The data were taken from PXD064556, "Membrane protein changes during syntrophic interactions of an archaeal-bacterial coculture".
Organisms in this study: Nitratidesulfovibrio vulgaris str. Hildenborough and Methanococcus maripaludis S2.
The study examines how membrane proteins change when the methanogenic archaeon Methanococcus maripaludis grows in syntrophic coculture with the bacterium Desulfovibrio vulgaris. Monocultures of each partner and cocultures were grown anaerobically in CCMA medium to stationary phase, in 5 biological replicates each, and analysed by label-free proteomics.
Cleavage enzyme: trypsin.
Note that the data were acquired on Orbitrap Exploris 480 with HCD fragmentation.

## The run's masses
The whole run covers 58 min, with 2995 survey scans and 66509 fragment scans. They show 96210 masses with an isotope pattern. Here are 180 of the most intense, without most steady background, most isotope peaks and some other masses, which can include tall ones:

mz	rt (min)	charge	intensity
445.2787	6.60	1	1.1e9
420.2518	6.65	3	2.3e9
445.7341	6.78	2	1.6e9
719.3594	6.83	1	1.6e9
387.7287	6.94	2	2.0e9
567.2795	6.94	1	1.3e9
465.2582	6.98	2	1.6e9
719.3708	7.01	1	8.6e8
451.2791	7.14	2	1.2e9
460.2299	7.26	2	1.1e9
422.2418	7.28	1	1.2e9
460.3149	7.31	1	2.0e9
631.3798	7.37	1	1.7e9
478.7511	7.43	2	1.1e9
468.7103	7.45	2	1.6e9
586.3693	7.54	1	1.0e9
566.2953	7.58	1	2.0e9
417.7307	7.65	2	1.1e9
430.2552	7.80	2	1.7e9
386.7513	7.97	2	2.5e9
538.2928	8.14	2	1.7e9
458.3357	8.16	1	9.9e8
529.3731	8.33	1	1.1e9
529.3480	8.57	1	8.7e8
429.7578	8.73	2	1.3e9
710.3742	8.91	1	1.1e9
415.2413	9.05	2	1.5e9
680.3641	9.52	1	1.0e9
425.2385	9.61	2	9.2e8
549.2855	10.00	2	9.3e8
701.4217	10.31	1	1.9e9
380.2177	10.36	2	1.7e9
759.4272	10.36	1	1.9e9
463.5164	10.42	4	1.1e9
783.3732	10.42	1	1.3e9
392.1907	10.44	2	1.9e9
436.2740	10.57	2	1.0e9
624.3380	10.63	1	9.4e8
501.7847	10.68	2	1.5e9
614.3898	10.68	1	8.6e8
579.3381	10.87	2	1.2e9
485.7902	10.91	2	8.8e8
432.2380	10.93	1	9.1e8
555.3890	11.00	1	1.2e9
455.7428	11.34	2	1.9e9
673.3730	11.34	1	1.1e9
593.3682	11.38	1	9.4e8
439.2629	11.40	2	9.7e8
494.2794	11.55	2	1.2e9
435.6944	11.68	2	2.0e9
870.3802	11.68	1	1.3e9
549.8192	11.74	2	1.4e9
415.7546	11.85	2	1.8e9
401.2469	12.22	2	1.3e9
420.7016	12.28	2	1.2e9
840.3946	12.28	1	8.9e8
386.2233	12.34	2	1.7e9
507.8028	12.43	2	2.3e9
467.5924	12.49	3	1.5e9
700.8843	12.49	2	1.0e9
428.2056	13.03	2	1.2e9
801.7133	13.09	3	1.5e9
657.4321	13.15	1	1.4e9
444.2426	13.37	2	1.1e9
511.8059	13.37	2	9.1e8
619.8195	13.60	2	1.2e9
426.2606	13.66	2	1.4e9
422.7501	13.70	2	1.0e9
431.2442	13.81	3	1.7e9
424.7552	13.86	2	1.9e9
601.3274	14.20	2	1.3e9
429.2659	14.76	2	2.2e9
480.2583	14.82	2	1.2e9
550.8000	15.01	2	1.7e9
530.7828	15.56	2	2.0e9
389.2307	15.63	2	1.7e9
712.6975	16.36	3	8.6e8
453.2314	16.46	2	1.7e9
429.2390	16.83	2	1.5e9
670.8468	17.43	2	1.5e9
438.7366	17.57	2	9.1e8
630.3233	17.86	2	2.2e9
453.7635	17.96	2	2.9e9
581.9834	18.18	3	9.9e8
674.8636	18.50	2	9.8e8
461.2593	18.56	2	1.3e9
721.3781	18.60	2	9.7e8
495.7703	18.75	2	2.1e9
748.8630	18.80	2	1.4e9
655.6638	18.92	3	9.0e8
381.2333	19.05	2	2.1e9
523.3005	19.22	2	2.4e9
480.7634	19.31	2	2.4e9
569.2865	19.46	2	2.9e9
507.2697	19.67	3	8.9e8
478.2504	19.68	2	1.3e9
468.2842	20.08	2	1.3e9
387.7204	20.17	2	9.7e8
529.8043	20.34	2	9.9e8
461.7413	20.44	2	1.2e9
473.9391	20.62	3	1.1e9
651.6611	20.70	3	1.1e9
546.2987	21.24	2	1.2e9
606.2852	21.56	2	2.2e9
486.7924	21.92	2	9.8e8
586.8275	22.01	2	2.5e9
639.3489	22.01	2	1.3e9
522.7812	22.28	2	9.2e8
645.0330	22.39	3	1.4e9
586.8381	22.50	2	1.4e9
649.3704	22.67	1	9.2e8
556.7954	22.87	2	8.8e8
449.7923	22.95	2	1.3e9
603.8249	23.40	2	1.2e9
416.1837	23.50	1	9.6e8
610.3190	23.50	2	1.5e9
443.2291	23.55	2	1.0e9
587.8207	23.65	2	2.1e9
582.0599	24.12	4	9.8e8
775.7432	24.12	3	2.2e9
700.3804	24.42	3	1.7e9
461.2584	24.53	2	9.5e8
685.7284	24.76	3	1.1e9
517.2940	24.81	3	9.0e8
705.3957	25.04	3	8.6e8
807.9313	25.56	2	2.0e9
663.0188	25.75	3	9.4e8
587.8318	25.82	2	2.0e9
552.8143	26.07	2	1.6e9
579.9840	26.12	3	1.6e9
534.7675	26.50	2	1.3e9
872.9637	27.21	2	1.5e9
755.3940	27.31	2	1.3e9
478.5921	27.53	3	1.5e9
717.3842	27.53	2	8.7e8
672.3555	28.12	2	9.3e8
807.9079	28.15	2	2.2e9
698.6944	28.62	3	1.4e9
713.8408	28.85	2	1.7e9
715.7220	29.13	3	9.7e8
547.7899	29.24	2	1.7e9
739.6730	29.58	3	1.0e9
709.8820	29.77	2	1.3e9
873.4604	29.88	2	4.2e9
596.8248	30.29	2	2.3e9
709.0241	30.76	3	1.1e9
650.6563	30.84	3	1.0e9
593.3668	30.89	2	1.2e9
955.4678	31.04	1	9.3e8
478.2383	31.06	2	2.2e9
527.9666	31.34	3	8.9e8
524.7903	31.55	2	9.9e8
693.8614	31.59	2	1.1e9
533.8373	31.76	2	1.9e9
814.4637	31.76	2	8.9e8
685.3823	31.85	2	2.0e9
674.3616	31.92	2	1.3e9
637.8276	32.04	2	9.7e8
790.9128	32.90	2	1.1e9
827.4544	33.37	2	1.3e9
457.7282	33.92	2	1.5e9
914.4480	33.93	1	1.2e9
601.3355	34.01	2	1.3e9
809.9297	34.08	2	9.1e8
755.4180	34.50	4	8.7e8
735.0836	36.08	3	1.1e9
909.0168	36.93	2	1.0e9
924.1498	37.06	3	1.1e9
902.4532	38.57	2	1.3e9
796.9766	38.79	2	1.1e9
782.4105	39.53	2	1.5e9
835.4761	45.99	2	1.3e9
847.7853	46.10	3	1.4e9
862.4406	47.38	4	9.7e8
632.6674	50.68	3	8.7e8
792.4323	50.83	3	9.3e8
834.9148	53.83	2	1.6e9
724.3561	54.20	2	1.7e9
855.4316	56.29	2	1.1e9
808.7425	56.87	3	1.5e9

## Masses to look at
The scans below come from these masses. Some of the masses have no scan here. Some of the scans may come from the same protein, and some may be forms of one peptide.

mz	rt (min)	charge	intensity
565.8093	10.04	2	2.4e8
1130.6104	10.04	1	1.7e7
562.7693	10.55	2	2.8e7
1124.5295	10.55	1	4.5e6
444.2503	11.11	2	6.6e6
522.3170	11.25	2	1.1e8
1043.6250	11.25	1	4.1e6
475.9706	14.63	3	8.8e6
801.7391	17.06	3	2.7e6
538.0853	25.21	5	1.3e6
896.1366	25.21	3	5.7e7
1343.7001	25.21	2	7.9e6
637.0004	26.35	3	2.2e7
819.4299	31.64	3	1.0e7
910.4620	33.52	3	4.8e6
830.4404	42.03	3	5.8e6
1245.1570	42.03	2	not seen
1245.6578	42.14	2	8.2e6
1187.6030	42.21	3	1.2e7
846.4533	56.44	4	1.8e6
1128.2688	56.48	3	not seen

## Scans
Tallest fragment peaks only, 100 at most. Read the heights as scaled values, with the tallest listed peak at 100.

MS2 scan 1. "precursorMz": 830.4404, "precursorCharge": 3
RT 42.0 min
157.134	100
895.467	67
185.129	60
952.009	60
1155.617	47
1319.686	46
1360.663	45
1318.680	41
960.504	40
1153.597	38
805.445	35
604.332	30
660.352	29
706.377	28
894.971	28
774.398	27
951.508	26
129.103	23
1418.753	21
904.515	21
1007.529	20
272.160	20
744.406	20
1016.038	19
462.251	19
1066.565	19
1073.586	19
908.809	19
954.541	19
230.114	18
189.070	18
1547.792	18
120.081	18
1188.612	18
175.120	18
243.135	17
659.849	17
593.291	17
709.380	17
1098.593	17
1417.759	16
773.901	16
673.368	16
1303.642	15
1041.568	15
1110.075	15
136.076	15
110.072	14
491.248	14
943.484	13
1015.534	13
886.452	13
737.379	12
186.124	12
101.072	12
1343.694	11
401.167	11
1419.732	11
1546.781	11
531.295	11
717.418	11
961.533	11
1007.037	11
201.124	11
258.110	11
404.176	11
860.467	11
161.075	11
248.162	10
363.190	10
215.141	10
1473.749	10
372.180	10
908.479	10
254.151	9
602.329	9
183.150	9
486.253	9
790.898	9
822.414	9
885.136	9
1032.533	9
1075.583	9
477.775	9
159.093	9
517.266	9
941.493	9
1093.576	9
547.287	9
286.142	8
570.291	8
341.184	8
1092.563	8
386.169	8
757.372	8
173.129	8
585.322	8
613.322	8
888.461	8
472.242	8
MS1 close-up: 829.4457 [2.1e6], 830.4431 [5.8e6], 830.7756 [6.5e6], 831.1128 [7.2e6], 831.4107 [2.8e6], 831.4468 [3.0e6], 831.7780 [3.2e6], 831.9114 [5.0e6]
Fragment ions: y1+ +R at 175.120 | y4+ +GMV at 462.251 | y5+ +M at 593.291 | y6+ +L at 706.377 | y7+ +V at 805.445 | y8+ +V at 904.515 | y9+ +H at 1041.568 | y10+ +G at 1098.593 | y11+ +G at 1155.617 | y12+ +Y at 1318.680 | y12++ at 659.849 | y13+ +V at 1417.759 | y13++ at 709.380 | y14+ +E at 1546.781 | y14++ at 773.901 | y16++ +EL at 894.971 | y17++ +I at 951.508 | y18++ +Q at 1015.534 | b2+ +AL at 185.129 | b3+ +S at 272.160 | y16-NH3++ at 886.452 | b3-H2O+ at 254.151 | b4-H2O+ at 341.184 | b6-H2O+ at 570.291 | a2+ at 157.134 | int(ELE) at 372.180 | int(TQIE) at 472.242 | imm Q at 101.072 | imm H at 110.072 | imm Y at 136.076 | y14++ 13C at 774.398 | y18++ 13C at 1016.038 | y12+ 13C at 1319.686 | y13+ 13C at 1418.753 | y14+ 13C at 1547.792
Best match: ALSSTQIELEVYGGHVVLMGMVR, probability 0.99
Probable second peptide in the scan: GMLGDDIQDILQDTK [z=2] - b2+ at 189.070 | y2+ at 248.162 | y3+ at 363.190 | y4+ at 491.248 | y5+ at 604.332 | y6+ at 717.418 | y8+ at 960.504 | y9+ at 1073.586 | y10+ at 1188.612 | y11+ at 1303.642 | y12+ at 1360.663 | y13+ at 1473.749

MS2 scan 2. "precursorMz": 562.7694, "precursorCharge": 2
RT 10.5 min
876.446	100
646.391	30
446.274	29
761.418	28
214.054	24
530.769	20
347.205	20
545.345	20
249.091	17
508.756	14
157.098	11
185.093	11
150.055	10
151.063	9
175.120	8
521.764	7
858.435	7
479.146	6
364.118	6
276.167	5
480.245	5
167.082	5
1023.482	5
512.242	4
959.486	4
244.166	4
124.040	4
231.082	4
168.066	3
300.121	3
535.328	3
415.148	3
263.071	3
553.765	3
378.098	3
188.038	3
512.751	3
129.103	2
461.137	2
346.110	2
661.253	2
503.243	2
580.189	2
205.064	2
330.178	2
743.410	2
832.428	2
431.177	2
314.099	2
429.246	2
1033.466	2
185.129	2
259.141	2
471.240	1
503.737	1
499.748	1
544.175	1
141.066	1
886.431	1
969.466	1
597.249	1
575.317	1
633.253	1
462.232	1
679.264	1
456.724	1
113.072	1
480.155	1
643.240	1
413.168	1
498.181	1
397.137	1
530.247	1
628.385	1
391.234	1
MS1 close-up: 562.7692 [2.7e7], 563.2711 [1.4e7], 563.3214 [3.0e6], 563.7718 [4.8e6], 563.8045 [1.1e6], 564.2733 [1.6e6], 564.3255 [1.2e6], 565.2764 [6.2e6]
Fragment ions: y1+ +R at 175.120 | y2+ +T at 276.167 | y3+ +A at 347.205 | y4+ +V at 446.274 | y5+ +V at 545.345 | y6+ +T at 646.391 | y7+ +D at 761.418 | y8+ +D at 876.446 | y9+ +M[Oxidation] at 1023.482 | y9++ at 512.242 | b2+ +TM[Oxidation] at 249.091 | b3+ +D at 364.118 | b4+ +D at 479.146 | b5+ +T at 580.189 | b6+ +V at 679.264 | y2-NH3+ at 259.141 | y3-NH3+ at 330.178 | y4-NH3+ at 429.246 | y6-H2O+ at 628.385 | y7-H2O+ at 743.410 | y8-H2O+ at 858.435 | y9-CH4SO+ at 959.486 | y9-CH4SO++ at 480.245 | y9-H2O++ at 503.243 | b2-CH4SO+ at 185.093 | b2-H2O+ at 231.082 | b3-CH4SO+ at 300.121 | b3-H2O+ at 346.110 | b4-CH4SO+ at 415.148 | b4-H2O+ at 461.137 | b6-H2O+ at 661.253 | precursor-CH4SO++ at 530.769 | precursor-H2O++ at 553.765 | int(M[Oxidation]D) at 263.071 | int(M[Oxidation]DD) at 378.098 | int(DDTV) at 431.177
Best match: TM[Oxidation]DDTVVATR, probability 0.99

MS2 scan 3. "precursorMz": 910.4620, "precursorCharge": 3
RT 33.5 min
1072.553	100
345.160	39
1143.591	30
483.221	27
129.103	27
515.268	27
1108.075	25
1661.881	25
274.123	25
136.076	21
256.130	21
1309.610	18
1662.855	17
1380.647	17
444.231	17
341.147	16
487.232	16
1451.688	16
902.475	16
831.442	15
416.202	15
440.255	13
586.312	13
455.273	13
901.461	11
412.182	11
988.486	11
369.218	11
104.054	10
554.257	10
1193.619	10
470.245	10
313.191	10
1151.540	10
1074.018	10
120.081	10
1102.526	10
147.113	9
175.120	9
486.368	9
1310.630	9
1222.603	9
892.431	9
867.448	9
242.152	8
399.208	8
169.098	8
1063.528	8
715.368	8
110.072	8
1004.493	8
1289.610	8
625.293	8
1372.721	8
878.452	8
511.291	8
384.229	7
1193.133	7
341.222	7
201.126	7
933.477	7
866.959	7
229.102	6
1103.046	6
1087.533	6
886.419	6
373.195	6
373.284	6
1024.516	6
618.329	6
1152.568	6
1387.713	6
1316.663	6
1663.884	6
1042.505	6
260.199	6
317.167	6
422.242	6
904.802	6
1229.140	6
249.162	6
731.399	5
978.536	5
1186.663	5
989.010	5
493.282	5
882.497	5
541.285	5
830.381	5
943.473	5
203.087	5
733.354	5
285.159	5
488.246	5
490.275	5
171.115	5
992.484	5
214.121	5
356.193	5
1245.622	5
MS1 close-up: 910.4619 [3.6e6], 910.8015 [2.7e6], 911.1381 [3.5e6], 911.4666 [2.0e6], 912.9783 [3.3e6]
Fragment ions: y1+ +K at 147.113 | y2+ +L at 260.199 | y3+ +I at 373.284 | y4+ +I at 486.368 | y8+ at 978.536 | y14+ at 1661.881 | y14++ at 831.442 | y15++ +A at 866.959 | y16++ +A at 902.475 | y18++ +GD at 988.486 | y20++ +PA at 1072.553 | y21++ +A at 1108.075 | y22++ +A at 1143.591 | y23++ +V at 1193.133 | b3+ +AAM at 274.123 | b4+ +A at 345.160 | b5+ +V at 444.231 | b6+ +A at 515.268 | b7+ +A at 586.312 | y1-H2O+ at 129.103 | y20-H2O++ at 1063.528 | a4+ at 317.167 | precursor-NH3+++ at 904.802 | int(AVA) at 242.152 | int(AVAA) at 313.191 | int(PAGD) at 341.147 | int(AMAV) at 373.195 | int(PAGDAA) at 483.221 | imm M at 104.054 | imm F at 120.081
Best match: AAMAVAAPAGDAAPAEEEKTEFDIILK, probability 0.99

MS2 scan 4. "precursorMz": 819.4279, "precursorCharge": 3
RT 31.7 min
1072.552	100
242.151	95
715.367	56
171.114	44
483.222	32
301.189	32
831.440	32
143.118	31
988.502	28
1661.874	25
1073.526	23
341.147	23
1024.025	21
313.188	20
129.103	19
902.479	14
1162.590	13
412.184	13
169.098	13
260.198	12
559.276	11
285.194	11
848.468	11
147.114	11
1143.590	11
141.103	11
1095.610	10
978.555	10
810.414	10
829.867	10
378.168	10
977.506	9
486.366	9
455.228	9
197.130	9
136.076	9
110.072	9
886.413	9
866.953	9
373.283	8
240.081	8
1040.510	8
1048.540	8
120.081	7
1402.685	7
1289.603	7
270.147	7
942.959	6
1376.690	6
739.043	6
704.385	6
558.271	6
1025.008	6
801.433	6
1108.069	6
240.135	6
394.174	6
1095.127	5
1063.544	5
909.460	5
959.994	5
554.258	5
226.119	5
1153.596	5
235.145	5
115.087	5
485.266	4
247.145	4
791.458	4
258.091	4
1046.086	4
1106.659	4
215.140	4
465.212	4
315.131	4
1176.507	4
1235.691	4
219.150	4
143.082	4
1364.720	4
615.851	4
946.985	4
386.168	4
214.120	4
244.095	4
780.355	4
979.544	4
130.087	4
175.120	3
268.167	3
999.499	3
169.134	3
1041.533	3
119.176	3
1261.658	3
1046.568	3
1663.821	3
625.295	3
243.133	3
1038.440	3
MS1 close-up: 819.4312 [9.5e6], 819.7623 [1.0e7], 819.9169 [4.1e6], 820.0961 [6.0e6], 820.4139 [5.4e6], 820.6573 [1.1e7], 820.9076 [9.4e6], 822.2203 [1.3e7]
Against scan 3, the neutral mass is about 273.10 Da lighter. The peaks in common include scan 3's y14+, y14++, y15++, y16++, y18++, y20++, y21++ and y22++.
Fragment ions: y1+ +K at 147.114 | y2+ +L at 260.198 | y3+ +I at 373.283 | y4+ +I at 486.366 | y8+ at 978.555 | y9+ +K at 1106.659 | y10+ +E at 1235.691 | y14+ at 1661.874 | y14++ at 831.440 | y15++ +A at 866.953 | y16++ +A at 902.479 | y17++ +D at 959.994 | y18++ +G at 988.502 | y19++ +A at 1024.025 | y20++ +P at 1072.552 | y21++ +A at 1108.069 | y21+++ at 739.043 | y22++ +A at 1143.590 | b2+ +AV at 171.114 | b3+ +A at 242.151 | b4+ +A at 313.188 | y1-H2O+ at 129.103 | y1-NH3+ at 130.087 | y20-H2O++ at 1063.544 | a2+ at 143.118 | a4+ at 285.194 | int(AA-CO) at 115.087 | int(AP-CO) at 141.103 | int(AA) at 143.082 | int(AP) at 169.098 | int(PAG) at 226.119 | int(AAP) at 240.135 | int(AGD) at 244.095 | int(AGDA) at 315.131 | int(PAGD) at 341.147 | int(TEF) at 378.168 | int(PAGDA) at 412.184 | int(PAGDAA) at 483.222 | imm F at 120.081
Best match: AVAAPAGDAAPAEEEKTEFDIILK, probability 0.99

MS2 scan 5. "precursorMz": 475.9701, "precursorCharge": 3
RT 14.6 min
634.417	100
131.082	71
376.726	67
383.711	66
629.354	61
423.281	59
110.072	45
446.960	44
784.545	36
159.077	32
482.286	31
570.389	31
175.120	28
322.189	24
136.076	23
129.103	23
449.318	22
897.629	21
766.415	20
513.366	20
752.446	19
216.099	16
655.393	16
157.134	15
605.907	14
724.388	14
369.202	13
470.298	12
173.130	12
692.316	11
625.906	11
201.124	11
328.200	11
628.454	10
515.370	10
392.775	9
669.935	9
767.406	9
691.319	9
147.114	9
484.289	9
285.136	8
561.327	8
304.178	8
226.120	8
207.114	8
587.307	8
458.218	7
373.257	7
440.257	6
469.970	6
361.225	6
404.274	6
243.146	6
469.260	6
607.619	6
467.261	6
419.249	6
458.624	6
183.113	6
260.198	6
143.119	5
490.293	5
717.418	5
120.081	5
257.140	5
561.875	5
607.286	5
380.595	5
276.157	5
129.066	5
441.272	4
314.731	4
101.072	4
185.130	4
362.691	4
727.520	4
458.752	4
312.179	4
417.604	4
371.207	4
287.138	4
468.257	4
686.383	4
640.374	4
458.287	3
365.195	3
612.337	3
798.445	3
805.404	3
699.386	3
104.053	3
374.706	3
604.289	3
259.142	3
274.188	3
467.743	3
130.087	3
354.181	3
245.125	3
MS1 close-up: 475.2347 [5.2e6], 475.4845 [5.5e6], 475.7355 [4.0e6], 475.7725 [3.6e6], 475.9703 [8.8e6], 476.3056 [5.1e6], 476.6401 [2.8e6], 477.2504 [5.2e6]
Fragment ions: y1+ +R at 175.120 | y2+ +V at 274.188 | y3+ +V at 373.257 | y4+ +K[Methyl] at 515.370 | y5+ +I at 628.454 | y5++ at 314.731 | y6+ +V at 727.520 | y7+ +G at 784.545 | y7++ at 392.775 | y8+ +I at 897.629 | y8++ at 449.318 | y9++ +K at 513.366 | y10++ +N at 570.389 | y11++ +A at 605.907 | y11+++ at 404.274 | y12++ +G at 634.417 | y12+++ at 423.281 | y13++ +A at 669.935 | y13+++ at 446.960 | b2+ +SA at 159.077 | b3+ +G at 216.099 | b4+ +A at 287.138 | b8+ at 699.386 | b9+ +V at 798.445 | y10-NH3++ at 561.875 | y12-NH3++ at 625.906 | a2+ at 131.082 | a4+ at 259.142 | precursor-H2O+++ at 469.970 | precursor-NH3+++ at 470.298 | int(GANK) at 371.207
Best match: SAGANKIGVIK[Methyl]VVR, probability 0.90

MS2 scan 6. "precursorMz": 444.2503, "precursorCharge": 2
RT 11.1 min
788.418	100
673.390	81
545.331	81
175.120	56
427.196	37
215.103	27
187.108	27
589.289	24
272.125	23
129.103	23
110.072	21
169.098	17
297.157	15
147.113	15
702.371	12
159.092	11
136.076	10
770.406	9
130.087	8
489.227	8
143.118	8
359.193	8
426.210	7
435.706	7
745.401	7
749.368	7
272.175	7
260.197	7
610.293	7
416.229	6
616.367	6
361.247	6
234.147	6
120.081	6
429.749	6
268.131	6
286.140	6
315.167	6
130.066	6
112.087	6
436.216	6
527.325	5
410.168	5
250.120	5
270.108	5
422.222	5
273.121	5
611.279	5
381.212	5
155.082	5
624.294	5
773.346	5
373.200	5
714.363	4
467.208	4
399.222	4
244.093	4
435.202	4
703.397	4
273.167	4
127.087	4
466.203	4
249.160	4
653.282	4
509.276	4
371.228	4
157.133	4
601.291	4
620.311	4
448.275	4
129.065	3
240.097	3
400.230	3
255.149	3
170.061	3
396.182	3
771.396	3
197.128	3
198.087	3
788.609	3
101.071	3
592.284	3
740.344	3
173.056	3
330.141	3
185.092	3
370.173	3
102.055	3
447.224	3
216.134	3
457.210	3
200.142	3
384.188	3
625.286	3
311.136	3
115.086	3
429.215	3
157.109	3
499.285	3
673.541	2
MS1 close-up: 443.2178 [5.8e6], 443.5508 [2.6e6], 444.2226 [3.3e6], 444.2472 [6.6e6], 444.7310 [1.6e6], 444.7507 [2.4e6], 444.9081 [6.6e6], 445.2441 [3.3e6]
Fragment ions: y1+ +K at 147.113 | y2+ +L at 260.197 | y3+ +T at 361.247 | y4+ +S at 448.275 | y5+ +P at 545.331 | y5++ at 273.167 | y6+ +A at 616.367 | y7+ +G at 673.390 | y8+ +D at 788.418 | b2+ +VD at 215.103 | b3+ +G at 272.125 | y1-H2O+ at 129.103 | y1-NH3+ at 130.087 | y5-H2O+ at 527.325 | y8-H2O+ at 770.406 | y8-NH3+ at 771.396 | a2+ at 187.108 | int(GA-CO) at 101.071 | int(GA) at 129.065 | int(AP) at 169.098 | int(DG) at 173.056 | int(PS) at 185.092 | int(DGA) at 244.093 | int(PST-H2O) at 268.131 | int(PST) at 286.140 | int(PSTL) at 399.222
Best match: VDGAPSTLK, probability 0.99

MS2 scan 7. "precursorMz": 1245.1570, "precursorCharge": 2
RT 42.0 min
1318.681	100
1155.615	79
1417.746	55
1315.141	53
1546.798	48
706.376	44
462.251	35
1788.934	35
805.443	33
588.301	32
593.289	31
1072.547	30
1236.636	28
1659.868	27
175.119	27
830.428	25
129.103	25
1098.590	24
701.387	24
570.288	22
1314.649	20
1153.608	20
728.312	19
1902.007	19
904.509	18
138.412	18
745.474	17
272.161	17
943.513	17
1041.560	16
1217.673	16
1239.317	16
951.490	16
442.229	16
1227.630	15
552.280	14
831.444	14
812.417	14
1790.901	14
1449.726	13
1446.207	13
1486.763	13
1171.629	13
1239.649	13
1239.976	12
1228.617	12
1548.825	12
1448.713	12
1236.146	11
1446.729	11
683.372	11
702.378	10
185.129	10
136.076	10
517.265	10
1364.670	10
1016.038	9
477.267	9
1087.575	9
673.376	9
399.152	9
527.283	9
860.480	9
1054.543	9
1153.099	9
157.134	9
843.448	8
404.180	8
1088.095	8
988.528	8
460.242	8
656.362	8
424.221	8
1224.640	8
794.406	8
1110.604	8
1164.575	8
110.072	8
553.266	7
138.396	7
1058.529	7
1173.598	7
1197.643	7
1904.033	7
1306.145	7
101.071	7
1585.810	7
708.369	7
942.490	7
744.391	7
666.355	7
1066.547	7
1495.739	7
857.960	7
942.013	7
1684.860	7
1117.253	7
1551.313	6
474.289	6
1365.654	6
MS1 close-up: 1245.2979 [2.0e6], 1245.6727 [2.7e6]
Same neutral mass as scan 1, in a different charge state and at about the same time. Shared peaks include that scan's y7+, y8+, y9+, y10+, y11+, y12+, y13+ and y14+.
Fragment ions: y1+ +R at 175.119 | y4+ +GMV at 462.251 | y5+ +M at 593.289 | y6+ +L at 706.376 | y7+ +V at 805.443 | y8+ +V at 904.509 | y9+ +H at 1041.560 | y10+ +G at 1098.590 | y11+ +G at 1155.615 | y12+ +Y at 1318.681 | y13+ +V at 1417.746 | y14+ +E at 1546.798 | y15+ +L at 1659.868 | y16+ +E at 1788.934 | y17+ +I at 1902.007 | y21++ at 1153.099 | b2+ +AL at 185.129 | b3+ +S at 272.161 | b5+ +ST at 460.242 | b6+ +Q at 588.301 | b7+ +I at 701.387 | b8+ +E at 830.428 | b9+ +L at 943.513 | b10+ +E at 1072.547 | b11+ +V at 1171.629 | b14+ +YGG at 1448.713 | b15+ +H at 1585.810 | b16+ +V at 1684.860 | y17-H2O++ at 942.490 | b5-H2O+ at 442.229 | b6-H2O+ at 570.288 | b7-H2O+ at 683.372 | b8-H2O+ at 812.417 | b10-H2O+ at 1054.543 | b11-H2O+ at 1153.608 | a2+ at 157.134 | precursor-H2O++ at 1236.146 | precursor-NH3++ at 1236.636 | int(SSTQ) at 404.180 | imm Q at 101.071 | imm H at 110.072 | imm Y at 136.076 | b14+ 13C at 1449.726
Best match: ALSSTQIELEVYGGHVVLMGMVR, probability 0.99

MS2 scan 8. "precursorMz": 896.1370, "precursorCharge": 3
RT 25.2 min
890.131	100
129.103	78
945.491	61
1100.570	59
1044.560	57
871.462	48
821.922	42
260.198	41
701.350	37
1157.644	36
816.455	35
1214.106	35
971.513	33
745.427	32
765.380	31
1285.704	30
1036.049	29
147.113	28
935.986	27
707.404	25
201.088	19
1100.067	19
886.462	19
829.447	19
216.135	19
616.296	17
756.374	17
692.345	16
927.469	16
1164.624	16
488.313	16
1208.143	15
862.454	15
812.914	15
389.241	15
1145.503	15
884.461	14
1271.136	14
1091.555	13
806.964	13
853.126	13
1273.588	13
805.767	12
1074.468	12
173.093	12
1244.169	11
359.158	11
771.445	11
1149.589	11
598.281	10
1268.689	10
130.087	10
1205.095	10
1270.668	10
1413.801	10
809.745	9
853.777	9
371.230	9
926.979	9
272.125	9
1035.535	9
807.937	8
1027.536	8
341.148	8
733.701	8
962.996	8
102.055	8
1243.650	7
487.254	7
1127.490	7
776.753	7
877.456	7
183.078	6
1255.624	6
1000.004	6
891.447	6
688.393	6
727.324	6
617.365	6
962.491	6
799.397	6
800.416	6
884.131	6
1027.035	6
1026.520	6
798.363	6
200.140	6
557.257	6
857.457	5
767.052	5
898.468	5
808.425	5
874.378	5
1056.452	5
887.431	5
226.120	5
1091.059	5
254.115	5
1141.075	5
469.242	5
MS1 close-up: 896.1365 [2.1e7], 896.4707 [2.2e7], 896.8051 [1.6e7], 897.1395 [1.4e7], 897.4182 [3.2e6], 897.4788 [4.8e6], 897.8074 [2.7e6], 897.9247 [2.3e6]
Fragment ions: y1+ +K at 147.113 | y2+ +I at 260.198 | y3+ +E at 389.241 | y4+ +V at 488.313 | y6+ +AE at 688.393 | y8+ +AG at 816.455 | y9+ +E at 945.491 | y10+ +V at 1044.560 | y11+ +L at 1157.644 | y12+ +Q at 1285.704 | y13+ +K at 1413.801 | y13++ at 707.404 | y14++ +K at 771.445 | y15++ +A at 806.964 | y19++ at 1036.049 | y20++ +E at 1100.570 | y21++ +K at 1164.624 | y22++ +S at 1208.143 | y22+++ at 805.767 | y23++ +A at 1243.650 | y23+++ at 829.447 | y24+++ +A at 853.126 | b2+ +EA at 201.088 | b3+ +A at 272.125 | b4+ +S at 359.158 | b5+ +K at 487.254 | b6+ +E at 616.296 | b10+ at 1074.468 | b11+ +A at 1145.503 | b12+ +K at 1273.588 | b13++ +K at 701.350 | b14++ +Q at 765.380 | b15++ +L at 821.922 | b16++ +V at 871.462 | b17++ +E at 935.986 | b19++ +AG at 1000.004 | b20++ +A at 1035.535 | b22++ +EV at 1149.589 | b23++ +E at 1214.106 | y1-H2O+ at 129.103 | y1-NH3+ at 130.087 | y3-H2O+ at 371.230 | y10-NH3+ at 1027.536 | y12-NH3+ at 1268.689 | y19-H2O++ at 1027.035 | y24-NH3++ at 1270.668 | b2-H2O+ at 183.078 | b3-H2O+ at 254.115 | b4-H2O+ at 341.148 | b5-H2O+ at 469.242 | b6-H2O+ at 598.281 | b7-H2O+ at 727.324 | b8-H2O+ at 798.363 | b10-H2O+ at 1056.452 | b11-H2O+ at 1127.490 | b13-H2O++ at 692.345 | b14-H2O++ at 756.374 | b15-H2O++ at 812.914 | b16-H2O++ at 862.454 | b17-H2O++ at 926.979 | b18-H2O++ at 962.491 | b18-NH3++ at 962.996 | b20-H2O++ at 1026.520 | b22-NH3++ at 1141.075 | b23-H2O++ at 1205.095 | a1+ at 102.055 | a2+ at 173.093 | precursor-H2O+++ at 890.131 | int(AK) at 200.140 | int(SK) at 216.135
Best match: EAASKEEAEEAKKQLVEAGAEVEIK, probability 0.99

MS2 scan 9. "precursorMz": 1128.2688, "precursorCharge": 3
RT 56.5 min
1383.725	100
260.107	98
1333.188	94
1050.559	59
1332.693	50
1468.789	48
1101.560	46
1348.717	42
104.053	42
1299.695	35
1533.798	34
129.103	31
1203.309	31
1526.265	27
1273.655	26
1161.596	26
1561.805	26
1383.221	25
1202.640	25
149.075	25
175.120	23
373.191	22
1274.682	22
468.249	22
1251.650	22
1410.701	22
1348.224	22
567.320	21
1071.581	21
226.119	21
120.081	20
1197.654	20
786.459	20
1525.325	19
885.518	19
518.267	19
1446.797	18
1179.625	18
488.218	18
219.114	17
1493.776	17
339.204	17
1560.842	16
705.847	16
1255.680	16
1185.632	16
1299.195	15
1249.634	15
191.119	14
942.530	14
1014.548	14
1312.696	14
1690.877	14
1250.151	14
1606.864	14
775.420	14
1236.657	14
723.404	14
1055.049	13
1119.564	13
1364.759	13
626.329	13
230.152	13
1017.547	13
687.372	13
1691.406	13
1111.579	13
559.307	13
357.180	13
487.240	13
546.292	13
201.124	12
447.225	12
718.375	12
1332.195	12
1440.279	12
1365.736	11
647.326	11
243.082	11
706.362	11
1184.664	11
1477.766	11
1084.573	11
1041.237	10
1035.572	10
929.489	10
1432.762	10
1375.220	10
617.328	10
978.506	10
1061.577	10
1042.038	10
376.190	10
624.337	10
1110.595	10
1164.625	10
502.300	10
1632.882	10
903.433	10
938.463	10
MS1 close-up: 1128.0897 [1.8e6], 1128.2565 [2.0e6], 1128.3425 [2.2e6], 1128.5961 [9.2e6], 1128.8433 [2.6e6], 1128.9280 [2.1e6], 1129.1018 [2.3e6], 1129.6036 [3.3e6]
Fragment ions: y5+ at 647.326 | y6+ +K at 775.420 | y8+ +FI at 1035.572 | y9+ +E at 1164.625 | y10+ +S at 1251.650 | y10++ at 626.329 | y12+ +EL at 1493.776 | y13+ +L at 1606.864 | y18++ at 1055.049 | y19++ +I at 1111.579 | y21++ +EF at 1249.634 | y22++ +V at 1299.195 | y23++ +V at 1348.717 | b2+ +SI at 201.124 | b5+ +TKE at 559.307 | b6+ +Q at 687.372 | b8+ +VV at 885.518 | b9+ +E at 1014.548 | b10+ +F at 1161.596 | b11+ +I at 1274.682 | y1-H2O+ at 129.103 | y8-H2O+ at 1017.547 | y10-H2O++ at 617.328 | b20-NH3++ at 1101.560 | int(EQV) at 357.180 | int(VEF) at 376.190 | int(EFIG) at 447.225 | imm M at 104.053 | imm F at 120.081
Best match: SITKEQVVEFIGNMTVLELSEFIKELEEK, probability 0.99
Probable second peptide in the scan: GVPQIEVSFDIDANGIVNVAAK [z=2] - y5+ at 502.300 | b6+ at 624.337 | b7+ at 723.404 | y11+ at 1071.581 | y12+ at 1184.664 | y13+ at 1299.695 | y15+ at 1533.798

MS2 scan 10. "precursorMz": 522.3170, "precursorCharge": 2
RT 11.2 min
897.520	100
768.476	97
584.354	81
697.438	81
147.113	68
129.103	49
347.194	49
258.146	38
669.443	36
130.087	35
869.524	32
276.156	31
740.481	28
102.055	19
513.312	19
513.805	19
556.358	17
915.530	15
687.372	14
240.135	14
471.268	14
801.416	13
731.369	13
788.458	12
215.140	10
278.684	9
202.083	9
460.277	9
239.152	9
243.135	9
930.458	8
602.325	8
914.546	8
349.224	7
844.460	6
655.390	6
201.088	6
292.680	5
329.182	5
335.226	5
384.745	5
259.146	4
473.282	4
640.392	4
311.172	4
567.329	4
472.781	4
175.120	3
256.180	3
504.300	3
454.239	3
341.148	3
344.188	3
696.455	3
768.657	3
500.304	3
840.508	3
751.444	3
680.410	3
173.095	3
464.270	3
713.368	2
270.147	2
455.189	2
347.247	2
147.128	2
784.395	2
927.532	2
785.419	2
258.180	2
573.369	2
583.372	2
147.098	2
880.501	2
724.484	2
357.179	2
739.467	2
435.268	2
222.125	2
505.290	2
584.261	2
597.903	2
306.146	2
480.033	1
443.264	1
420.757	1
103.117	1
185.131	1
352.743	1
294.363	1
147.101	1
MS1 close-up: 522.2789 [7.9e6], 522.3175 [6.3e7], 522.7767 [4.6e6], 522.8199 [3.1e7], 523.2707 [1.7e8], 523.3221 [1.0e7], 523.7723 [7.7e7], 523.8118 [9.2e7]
Fragment ions: y1+ +K at 147.113 | y2+ +E at 276.156 | y3+ +A at 347.194 | y4+ +I at 460.277 | y5+ +L at 573.369 | y7+ +TN at 788.458 | y8++ +R at 472.781 | b2+ +VR at 256.180 | b4+ +TN at 471.268 | b5+ +L at 584.354 | b5++ at 292.680 | b6+ +I at 697.438 | b6++ at 349.224 | b7+ +A at 768.476 | b7++ at 384.745 | b8+ +E at 897.520 | y1-H2O+ at 129.103 | y1-NH3+ at 130.087 | y2-H2O+ at 258.146 | y3-H2O+ at 329.182 | y8-NH3+ at 927.532 | y8-NH3++ at 464.270 | b2-NH3+ at 239.152 | b4-NH3+ at 454.239 | b5-NH3+ at 567.329 | b6-NH3+ at 680.410 | b7-NH3+ at 751.444 | a5+ at 556.358 | a6+ at 669.443 | a7+ at 740.481 | a8+ at 869.524 | precursor-H2O++ at 513.312 | precursor-NH3++ at 513.805 | int(IA) at 185.131 | int(AE) at 201.088 | imm E at 102.055
Best match: VRTNLIAEK, probability 0.99
Probable second peptide in the scan: SNIEEVQAR [z=2] - y1+ at 175.120 | b2+ at 202.083 | y4+ at 473.282 | y5+ at 602.325 | y6+ at 731.369 | y7+ at 844.460

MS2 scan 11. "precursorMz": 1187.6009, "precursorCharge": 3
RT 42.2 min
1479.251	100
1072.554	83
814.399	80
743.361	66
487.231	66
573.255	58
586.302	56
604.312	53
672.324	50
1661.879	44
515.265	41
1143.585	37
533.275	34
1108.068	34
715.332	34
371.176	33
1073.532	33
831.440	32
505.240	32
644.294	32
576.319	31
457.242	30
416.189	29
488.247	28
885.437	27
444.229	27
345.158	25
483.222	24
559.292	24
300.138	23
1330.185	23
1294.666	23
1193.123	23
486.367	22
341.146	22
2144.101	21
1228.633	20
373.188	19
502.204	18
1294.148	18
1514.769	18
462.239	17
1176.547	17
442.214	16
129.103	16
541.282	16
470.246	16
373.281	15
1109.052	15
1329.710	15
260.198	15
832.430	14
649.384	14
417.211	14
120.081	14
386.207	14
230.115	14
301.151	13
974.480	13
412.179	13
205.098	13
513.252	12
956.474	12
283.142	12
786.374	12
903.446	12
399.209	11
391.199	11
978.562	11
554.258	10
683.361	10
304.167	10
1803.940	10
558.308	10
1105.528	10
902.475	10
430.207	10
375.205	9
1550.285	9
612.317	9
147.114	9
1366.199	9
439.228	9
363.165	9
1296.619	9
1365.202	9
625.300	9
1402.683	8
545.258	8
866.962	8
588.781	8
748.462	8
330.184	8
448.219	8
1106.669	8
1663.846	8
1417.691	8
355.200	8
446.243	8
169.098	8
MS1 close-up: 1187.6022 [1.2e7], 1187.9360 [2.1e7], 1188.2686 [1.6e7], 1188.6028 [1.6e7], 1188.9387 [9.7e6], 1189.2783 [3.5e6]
Against scan 3, this peptide measures about 831.42 Da heavier. Recurring here: scan 3's y14+, y14++, y15++, y16++, y20++, y21++, y22++ and y23++. Moved by the same mass: scan 3's b3+ to 1105.528 (b12+ here).
Fragment ions: y1+ +K at 147.114 | y2+ +L at 260.198 | y3+ +I at 373.281 | y4+ +I at 486.367 | y6+ +FD at 748.462 | y8+ +TE at 978.562 | y9+ +K at 1106.669 | y14+ at 1661.879 | y14++ at 831.440 | y15++ +A at 866.962 | y16+ +A at 1803.940 | y16++ at 902.475 | y20+ at 2144.101 | y20++ at 1072.554 | y21++ +A at 1108.068 | y22++ +A at 1143.585 | y23++ +V at 1193.123 | y24++ +A at 1228.633 | y25++ +M at 1294.148 | y27++ +AA at 1365.202 | y29++ +PM at 1479.251 | y31++ +AA at 1550.285 | b2+ +FG at 205.098 | b3+ +V at 304.167 | b4+ +S at 391.199 | b5+ +A at 462.239 | b6+ +A at 533.275 | b7+ +A at 604.312 | b10+ +PMA at 903.446 | b11+ +A at 974.480 | b12+ +M at 1105.528 | b13+ +A at 1176.547 | b16+ +VAA at 1417.691 | b17+ +P at 1514.769 | y1-H2O+ at 129.103 | b4-H2O+ at 373.188 | b5-H2O+ at 444.229 | b6-H2O+ at 515.265 | b7-H2O+ at 586.302 | b8-H2O+ at 683.361 | b9-H2O+ at 814.399 | b10-H2O+ at 885.437 | b11-H2O+ at 956.474 | a7+ at 576.319 | int(AP) at 169.098 | int(SAA) at 230.115 | int(APM) at 300.138 | int(SAAA) at 301.151 | int(PAGD) at 341.146 | int(AAPM) at 371.176 | int(PAGDAA) at 483.222 | int(PMAAMA) at 573.255 | imm F at 120.081
Best match: FGVSAAAPMAAMAVAAPAGDAAPAEEEKTEFDIILK, probability 0.99

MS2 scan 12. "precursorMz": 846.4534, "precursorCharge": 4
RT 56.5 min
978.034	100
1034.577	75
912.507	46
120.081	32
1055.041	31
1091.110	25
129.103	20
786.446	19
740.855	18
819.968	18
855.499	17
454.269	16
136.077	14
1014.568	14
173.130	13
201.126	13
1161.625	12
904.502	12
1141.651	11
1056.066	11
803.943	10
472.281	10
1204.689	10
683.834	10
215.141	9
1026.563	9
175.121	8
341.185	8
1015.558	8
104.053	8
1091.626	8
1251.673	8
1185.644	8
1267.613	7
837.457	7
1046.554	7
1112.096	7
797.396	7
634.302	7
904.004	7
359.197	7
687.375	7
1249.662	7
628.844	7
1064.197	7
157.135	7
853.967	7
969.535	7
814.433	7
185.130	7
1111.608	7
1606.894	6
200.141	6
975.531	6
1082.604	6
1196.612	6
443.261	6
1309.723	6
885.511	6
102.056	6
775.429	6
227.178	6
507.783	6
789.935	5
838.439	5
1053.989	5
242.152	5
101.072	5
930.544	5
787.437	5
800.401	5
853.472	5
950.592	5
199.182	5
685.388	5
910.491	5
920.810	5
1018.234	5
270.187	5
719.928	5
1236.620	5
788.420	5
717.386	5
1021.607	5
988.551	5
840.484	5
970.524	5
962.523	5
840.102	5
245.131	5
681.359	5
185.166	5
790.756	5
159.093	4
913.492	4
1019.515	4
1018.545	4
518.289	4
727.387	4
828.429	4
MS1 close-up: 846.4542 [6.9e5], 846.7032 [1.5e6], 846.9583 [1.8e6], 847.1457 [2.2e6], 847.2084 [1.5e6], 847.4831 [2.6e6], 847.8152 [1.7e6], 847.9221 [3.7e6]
Same neutral mass as scan 9, at another charge and at about the same time. Recurring here: that scan's b2+, b6+, b8+, b9+, y6+, y10+ and y13+.
Fragment ions: y4+ at 518.289 | y6+ +KE at 775.429 | y10+ at 1251.673 | y13+ +LEL at 1606.894 | y13++ at 803.943 | y14++ +V at 853.472 | y15++ +T at 904.004 | y19++ at 1111.608 | y21++ +EF at 1249.662 | b2+ +SI at 201.126 | b6+ at 687.375 | b7+ +V at 786.446 | b8+ +V at 885.511 | b8++ at 443.261 | b9+ +E at 1014.568 | b9++ at 507.783 | b10+ +F at 1161.625 | y1-H2O+ at 129.103 | y8-NH3+ at 1018.545 | y18-NH3++ at 1046.554 | a2+ at 173.130 | int(TKE-H2O) at 341.185 | int(TKE) at 359.197 | int(ITKE) at 472.281 | imm Q at 101.072 | imm E at 102.056 | imm M at 104.053 | imm F at 120.081 | y14++ 13C at 853.967 | y15++ 13C at 904.502
Best match: SITKEQVVEFIGNMTVLELSEFIKELEEK, probability 0.90

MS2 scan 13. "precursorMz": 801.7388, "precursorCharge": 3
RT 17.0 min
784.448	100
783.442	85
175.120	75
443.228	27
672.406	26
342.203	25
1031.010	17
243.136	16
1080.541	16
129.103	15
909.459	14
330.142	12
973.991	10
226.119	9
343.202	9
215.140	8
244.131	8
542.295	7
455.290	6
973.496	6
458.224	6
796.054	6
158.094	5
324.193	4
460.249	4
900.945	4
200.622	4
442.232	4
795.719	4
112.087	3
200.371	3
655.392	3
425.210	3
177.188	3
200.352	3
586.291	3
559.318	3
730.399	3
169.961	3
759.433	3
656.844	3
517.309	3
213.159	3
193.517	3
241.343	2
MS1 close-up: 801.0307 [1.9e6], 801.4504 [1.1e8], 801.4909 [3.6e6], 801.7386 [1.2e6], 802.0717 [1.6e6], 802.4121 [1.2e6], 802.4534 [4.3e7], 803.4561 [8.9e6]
Fragment ions: y17++ at 909.459 | y19++ +GA at 973.496 | y20++ +D at 1031.010 | y21++ +V at 1080.541 | b2+ +DK at 244.131 | b3+ +V at 343.202 | b4+ +D at 458.224 | b6+ +GA at 586.291 | b13++ at 656.844 | y1-H2O+ at 129.103 | y17-NH3++ at 900.945 | b2-H2O+ at 226.119 | precursor-NH3+++ at 796.054 | y19++ 13C at 973.991
Best match: DKVDGAPSTLKEAASKEEAEEAK, probability 0.60

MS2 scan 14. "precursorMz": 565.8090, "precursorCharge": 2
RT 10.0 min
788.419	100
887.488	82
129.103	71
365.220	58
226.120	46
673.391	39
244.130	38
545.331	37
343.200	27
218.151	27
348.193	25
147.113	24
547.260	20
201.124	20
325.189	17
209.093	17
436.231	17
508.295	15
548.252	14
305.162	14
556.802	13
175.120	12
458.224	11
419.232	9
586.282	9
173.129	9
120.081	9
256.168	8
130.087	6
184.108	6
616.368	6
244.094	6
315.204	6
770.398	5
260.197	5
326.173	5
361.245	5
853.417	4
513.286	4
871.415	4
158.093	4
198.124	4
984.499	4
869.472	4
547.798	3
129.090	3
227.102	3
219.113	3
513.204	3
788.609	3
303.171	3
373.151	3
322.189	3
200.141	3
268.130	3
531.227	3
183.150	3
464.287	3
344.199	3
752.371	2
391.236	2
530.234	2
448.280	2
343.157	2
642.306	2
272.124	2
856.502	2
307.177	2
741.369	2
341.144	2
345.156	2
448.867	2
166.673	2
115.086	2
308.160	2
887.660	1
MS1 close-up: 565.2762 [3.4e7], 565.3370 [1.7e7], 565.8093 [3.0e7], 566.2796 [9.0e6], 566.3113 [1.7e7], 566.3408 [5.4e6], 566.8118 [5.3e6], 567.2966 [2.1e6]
Relative to scan 6, this peptide measures about 243.12 Da heavier. The peaks in common include that scan's y1+, y2+, y3+, y4+, y5+, y6+, y7+ and y8+. Moved by the same mass: that scan's b2+ to 458.224 (b4+ here).
Fragment ions: y1+ +K at 147.113 | y2+ +L at 260.197 | y3+ +T at 361.245 | y4+ +S at 448.280 | y5+ +P at 545.331 | y6+ +A at 616.368 | y7+ +G at 673.391 | y8+ +D at 788.419 | y9+ +V at 887.488 | y10++ +K at 508.295 | b2+ +DK at 244.130 | b3+ +V at 343.200 | b4+ +D at 458.224 | b6+ +GA at 586.282 | b9+ +PST at 871.415 | b10+ +L at 984.499 | y1-H2O+ at 129.103 | y1-NH3+ at 130.087 | y8-H2O+ at 770.398 | y9-H2O+ at 869.472 | b2-H2O+ at 226.120 | b2-NH3+ at 227.102 | b3-H2O+ at 325.189 | b3-NH3+ at 326.173 | b9-H2O+ at 853.417 | a3+ at 315.204 | precursor-H2O++ at 556.802 | int(DGA) at 244.094 | int(VDG) at 272.124 | int(DGAP) at 341.144
Best match: DKVDGAPSTLK, probability 0.99

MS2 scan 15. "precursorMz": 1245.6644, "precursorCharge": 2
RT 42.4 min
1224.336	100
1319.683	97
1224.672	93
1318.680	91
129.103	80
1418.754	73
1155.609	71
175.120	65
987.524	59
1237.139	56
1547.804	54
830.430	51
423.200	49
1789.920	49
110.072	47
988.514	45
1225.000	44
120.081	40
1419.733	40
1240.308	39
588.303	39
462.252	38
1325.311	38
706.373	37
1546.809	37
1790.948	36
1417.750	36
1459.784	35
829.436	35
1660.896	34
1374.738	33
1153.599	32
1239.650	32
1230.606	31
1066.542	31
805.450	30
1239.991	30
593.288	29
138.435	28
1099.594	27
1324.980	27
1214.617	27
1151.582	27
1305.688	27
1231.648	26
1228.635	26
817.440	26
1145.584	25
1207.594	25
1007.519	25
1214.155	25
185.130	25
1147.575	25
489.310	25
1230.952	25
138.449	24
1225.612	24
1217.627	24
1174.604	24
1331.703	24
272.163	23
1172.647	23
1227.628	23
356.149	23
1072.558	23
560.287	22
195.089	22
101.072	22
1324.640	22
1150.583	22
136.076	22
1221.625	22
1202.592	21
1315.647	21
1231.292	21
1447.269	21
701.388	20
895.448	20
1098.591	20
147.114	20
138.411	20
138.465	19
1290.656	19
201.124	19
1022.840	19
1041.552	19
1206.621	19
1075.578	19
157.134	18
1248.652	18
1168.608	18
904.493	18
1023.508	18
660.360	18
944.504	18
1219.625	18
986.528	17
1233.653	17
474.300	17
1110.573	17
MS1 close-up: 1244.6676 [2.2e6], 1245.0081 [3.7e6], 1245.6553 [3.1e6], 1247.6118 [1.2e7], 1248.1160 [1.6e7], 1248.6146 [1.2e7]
Fragment ions: y1+ +R at 175.120 | y4+ +GMV at 462.252 | y5+ +M at 593.288 | y6+ +L at 706.373 | y7+ +V at 805.450 | y10+ +GHV at 1098.591 | y11+ +G at 1155.609 | y12+ +Y at 1318.680 | y13+ +V at 1417.750 | y14+ +E at 1546.809 | b2+ +AL at 185.130 | b3+ +S at 272.163 | b6+ +STQ at 588.303 | b7+ +I at 701.388 | b8+ +E at 830.430 | b10+ +LE at 1072.558 | b11-H2O+ at 1153.599 | a2+ at 157.134 | imm Q at 101.072 | imm H at 110.072 | imm Y at 136.076 | y10+ 13C at 1099.594 | y12+ 13C at 1319.683 | y13+ 13C at 1418.754 | y14+ 13C at 1547.804
Best match: ALSSTQIELEVYGGHVVLMGMVR selected as M+1, probability 0.99

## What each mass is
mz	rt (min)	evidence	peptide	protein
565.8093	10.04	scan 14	DKVDGAPSTLK	rplL
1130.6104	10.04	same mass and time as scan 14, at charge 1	DKVDGAPSTLK	rplL
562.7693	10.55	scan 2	TM[Oxidation]DDTVVATR	Transporter, putative (Q72E13)
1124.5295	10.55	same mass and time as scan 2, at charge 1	TM[Oxidation]DDTVVATR	Transporter, putative (Q72E13)
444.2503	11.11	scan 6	VDGAPSTLK	rplL
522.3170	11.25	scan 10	VRTNLIAEK	Transporter, putative (Q72E13)
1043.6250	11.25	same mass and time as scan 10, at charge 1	VRTNLIAEK	Transporter, putative (Q72E13)
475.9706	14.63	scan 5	SAGANKIGVIK[Methyl]VVR	rplL
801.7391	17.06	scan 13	DKVDGAPSTLKEAASKEEAEEAK (uncertain)	rplL, if the peptide is right
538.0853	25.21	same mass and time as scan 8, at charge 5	EAASKEEAEEAKKQLVEAGAEVEIK	rplL
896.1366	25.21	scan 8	EAASKEEAEEAKKQLVEAGAEVEIK	rplL
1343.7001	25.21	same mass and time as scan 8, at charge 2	EAASKEEAEEAKKQLVEAGAEVEIK	rplL
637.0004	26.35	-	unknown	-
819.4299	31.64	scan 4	AVAAPAGDAAPAEEEKTEFDIILK	rplL
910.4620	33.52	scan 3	AAMAVAAPAGDAAPAEEEKTEFDIILK	rplL
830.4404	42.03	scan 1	ALSSTQIELEVYGGHVVLMGMVR	Transporter, putative (Q72E13)
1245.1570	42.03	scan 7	ALSSTQIELEVYGGHVVLMGMVR	Transporter, putative (Q72E13)
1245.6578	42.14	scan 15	ALSSTQIELEVYGGHVVLMGMVR selected as M+1	Transporter, putative (Q72E13)
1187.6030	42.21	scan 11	FGVSAAAPMAAMAVAAPAGDAAPAEEEKTEFDIILK	rplL
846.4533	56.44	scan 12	SITKEQVVEFIGNMTVLELSEFIKELEEK	rplL
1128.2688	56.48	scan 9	SITKEQVVEFIGNMTVLELSEFIKELEEK	rplL

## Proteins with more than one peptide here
- Scans 1, 2, 7, 10 and 15: 3 peptides of Transporter, putative (DVU_0766, Q72E13, Nitratidesulfovibrio vulgaris). These scans cover residues 108-149 of its 176 residues.
- Scans 3, 4, 5, 6, 8, 9, 11, 12 and 14: 8 peptides of Large ribosomal subunit protein bL12 (rplL, Q727C8, Nitratidesulfovibrio vulgaris). These scans cover residues 2-80 and 92-127 of its 127 residues. Scan 13 may belong here too.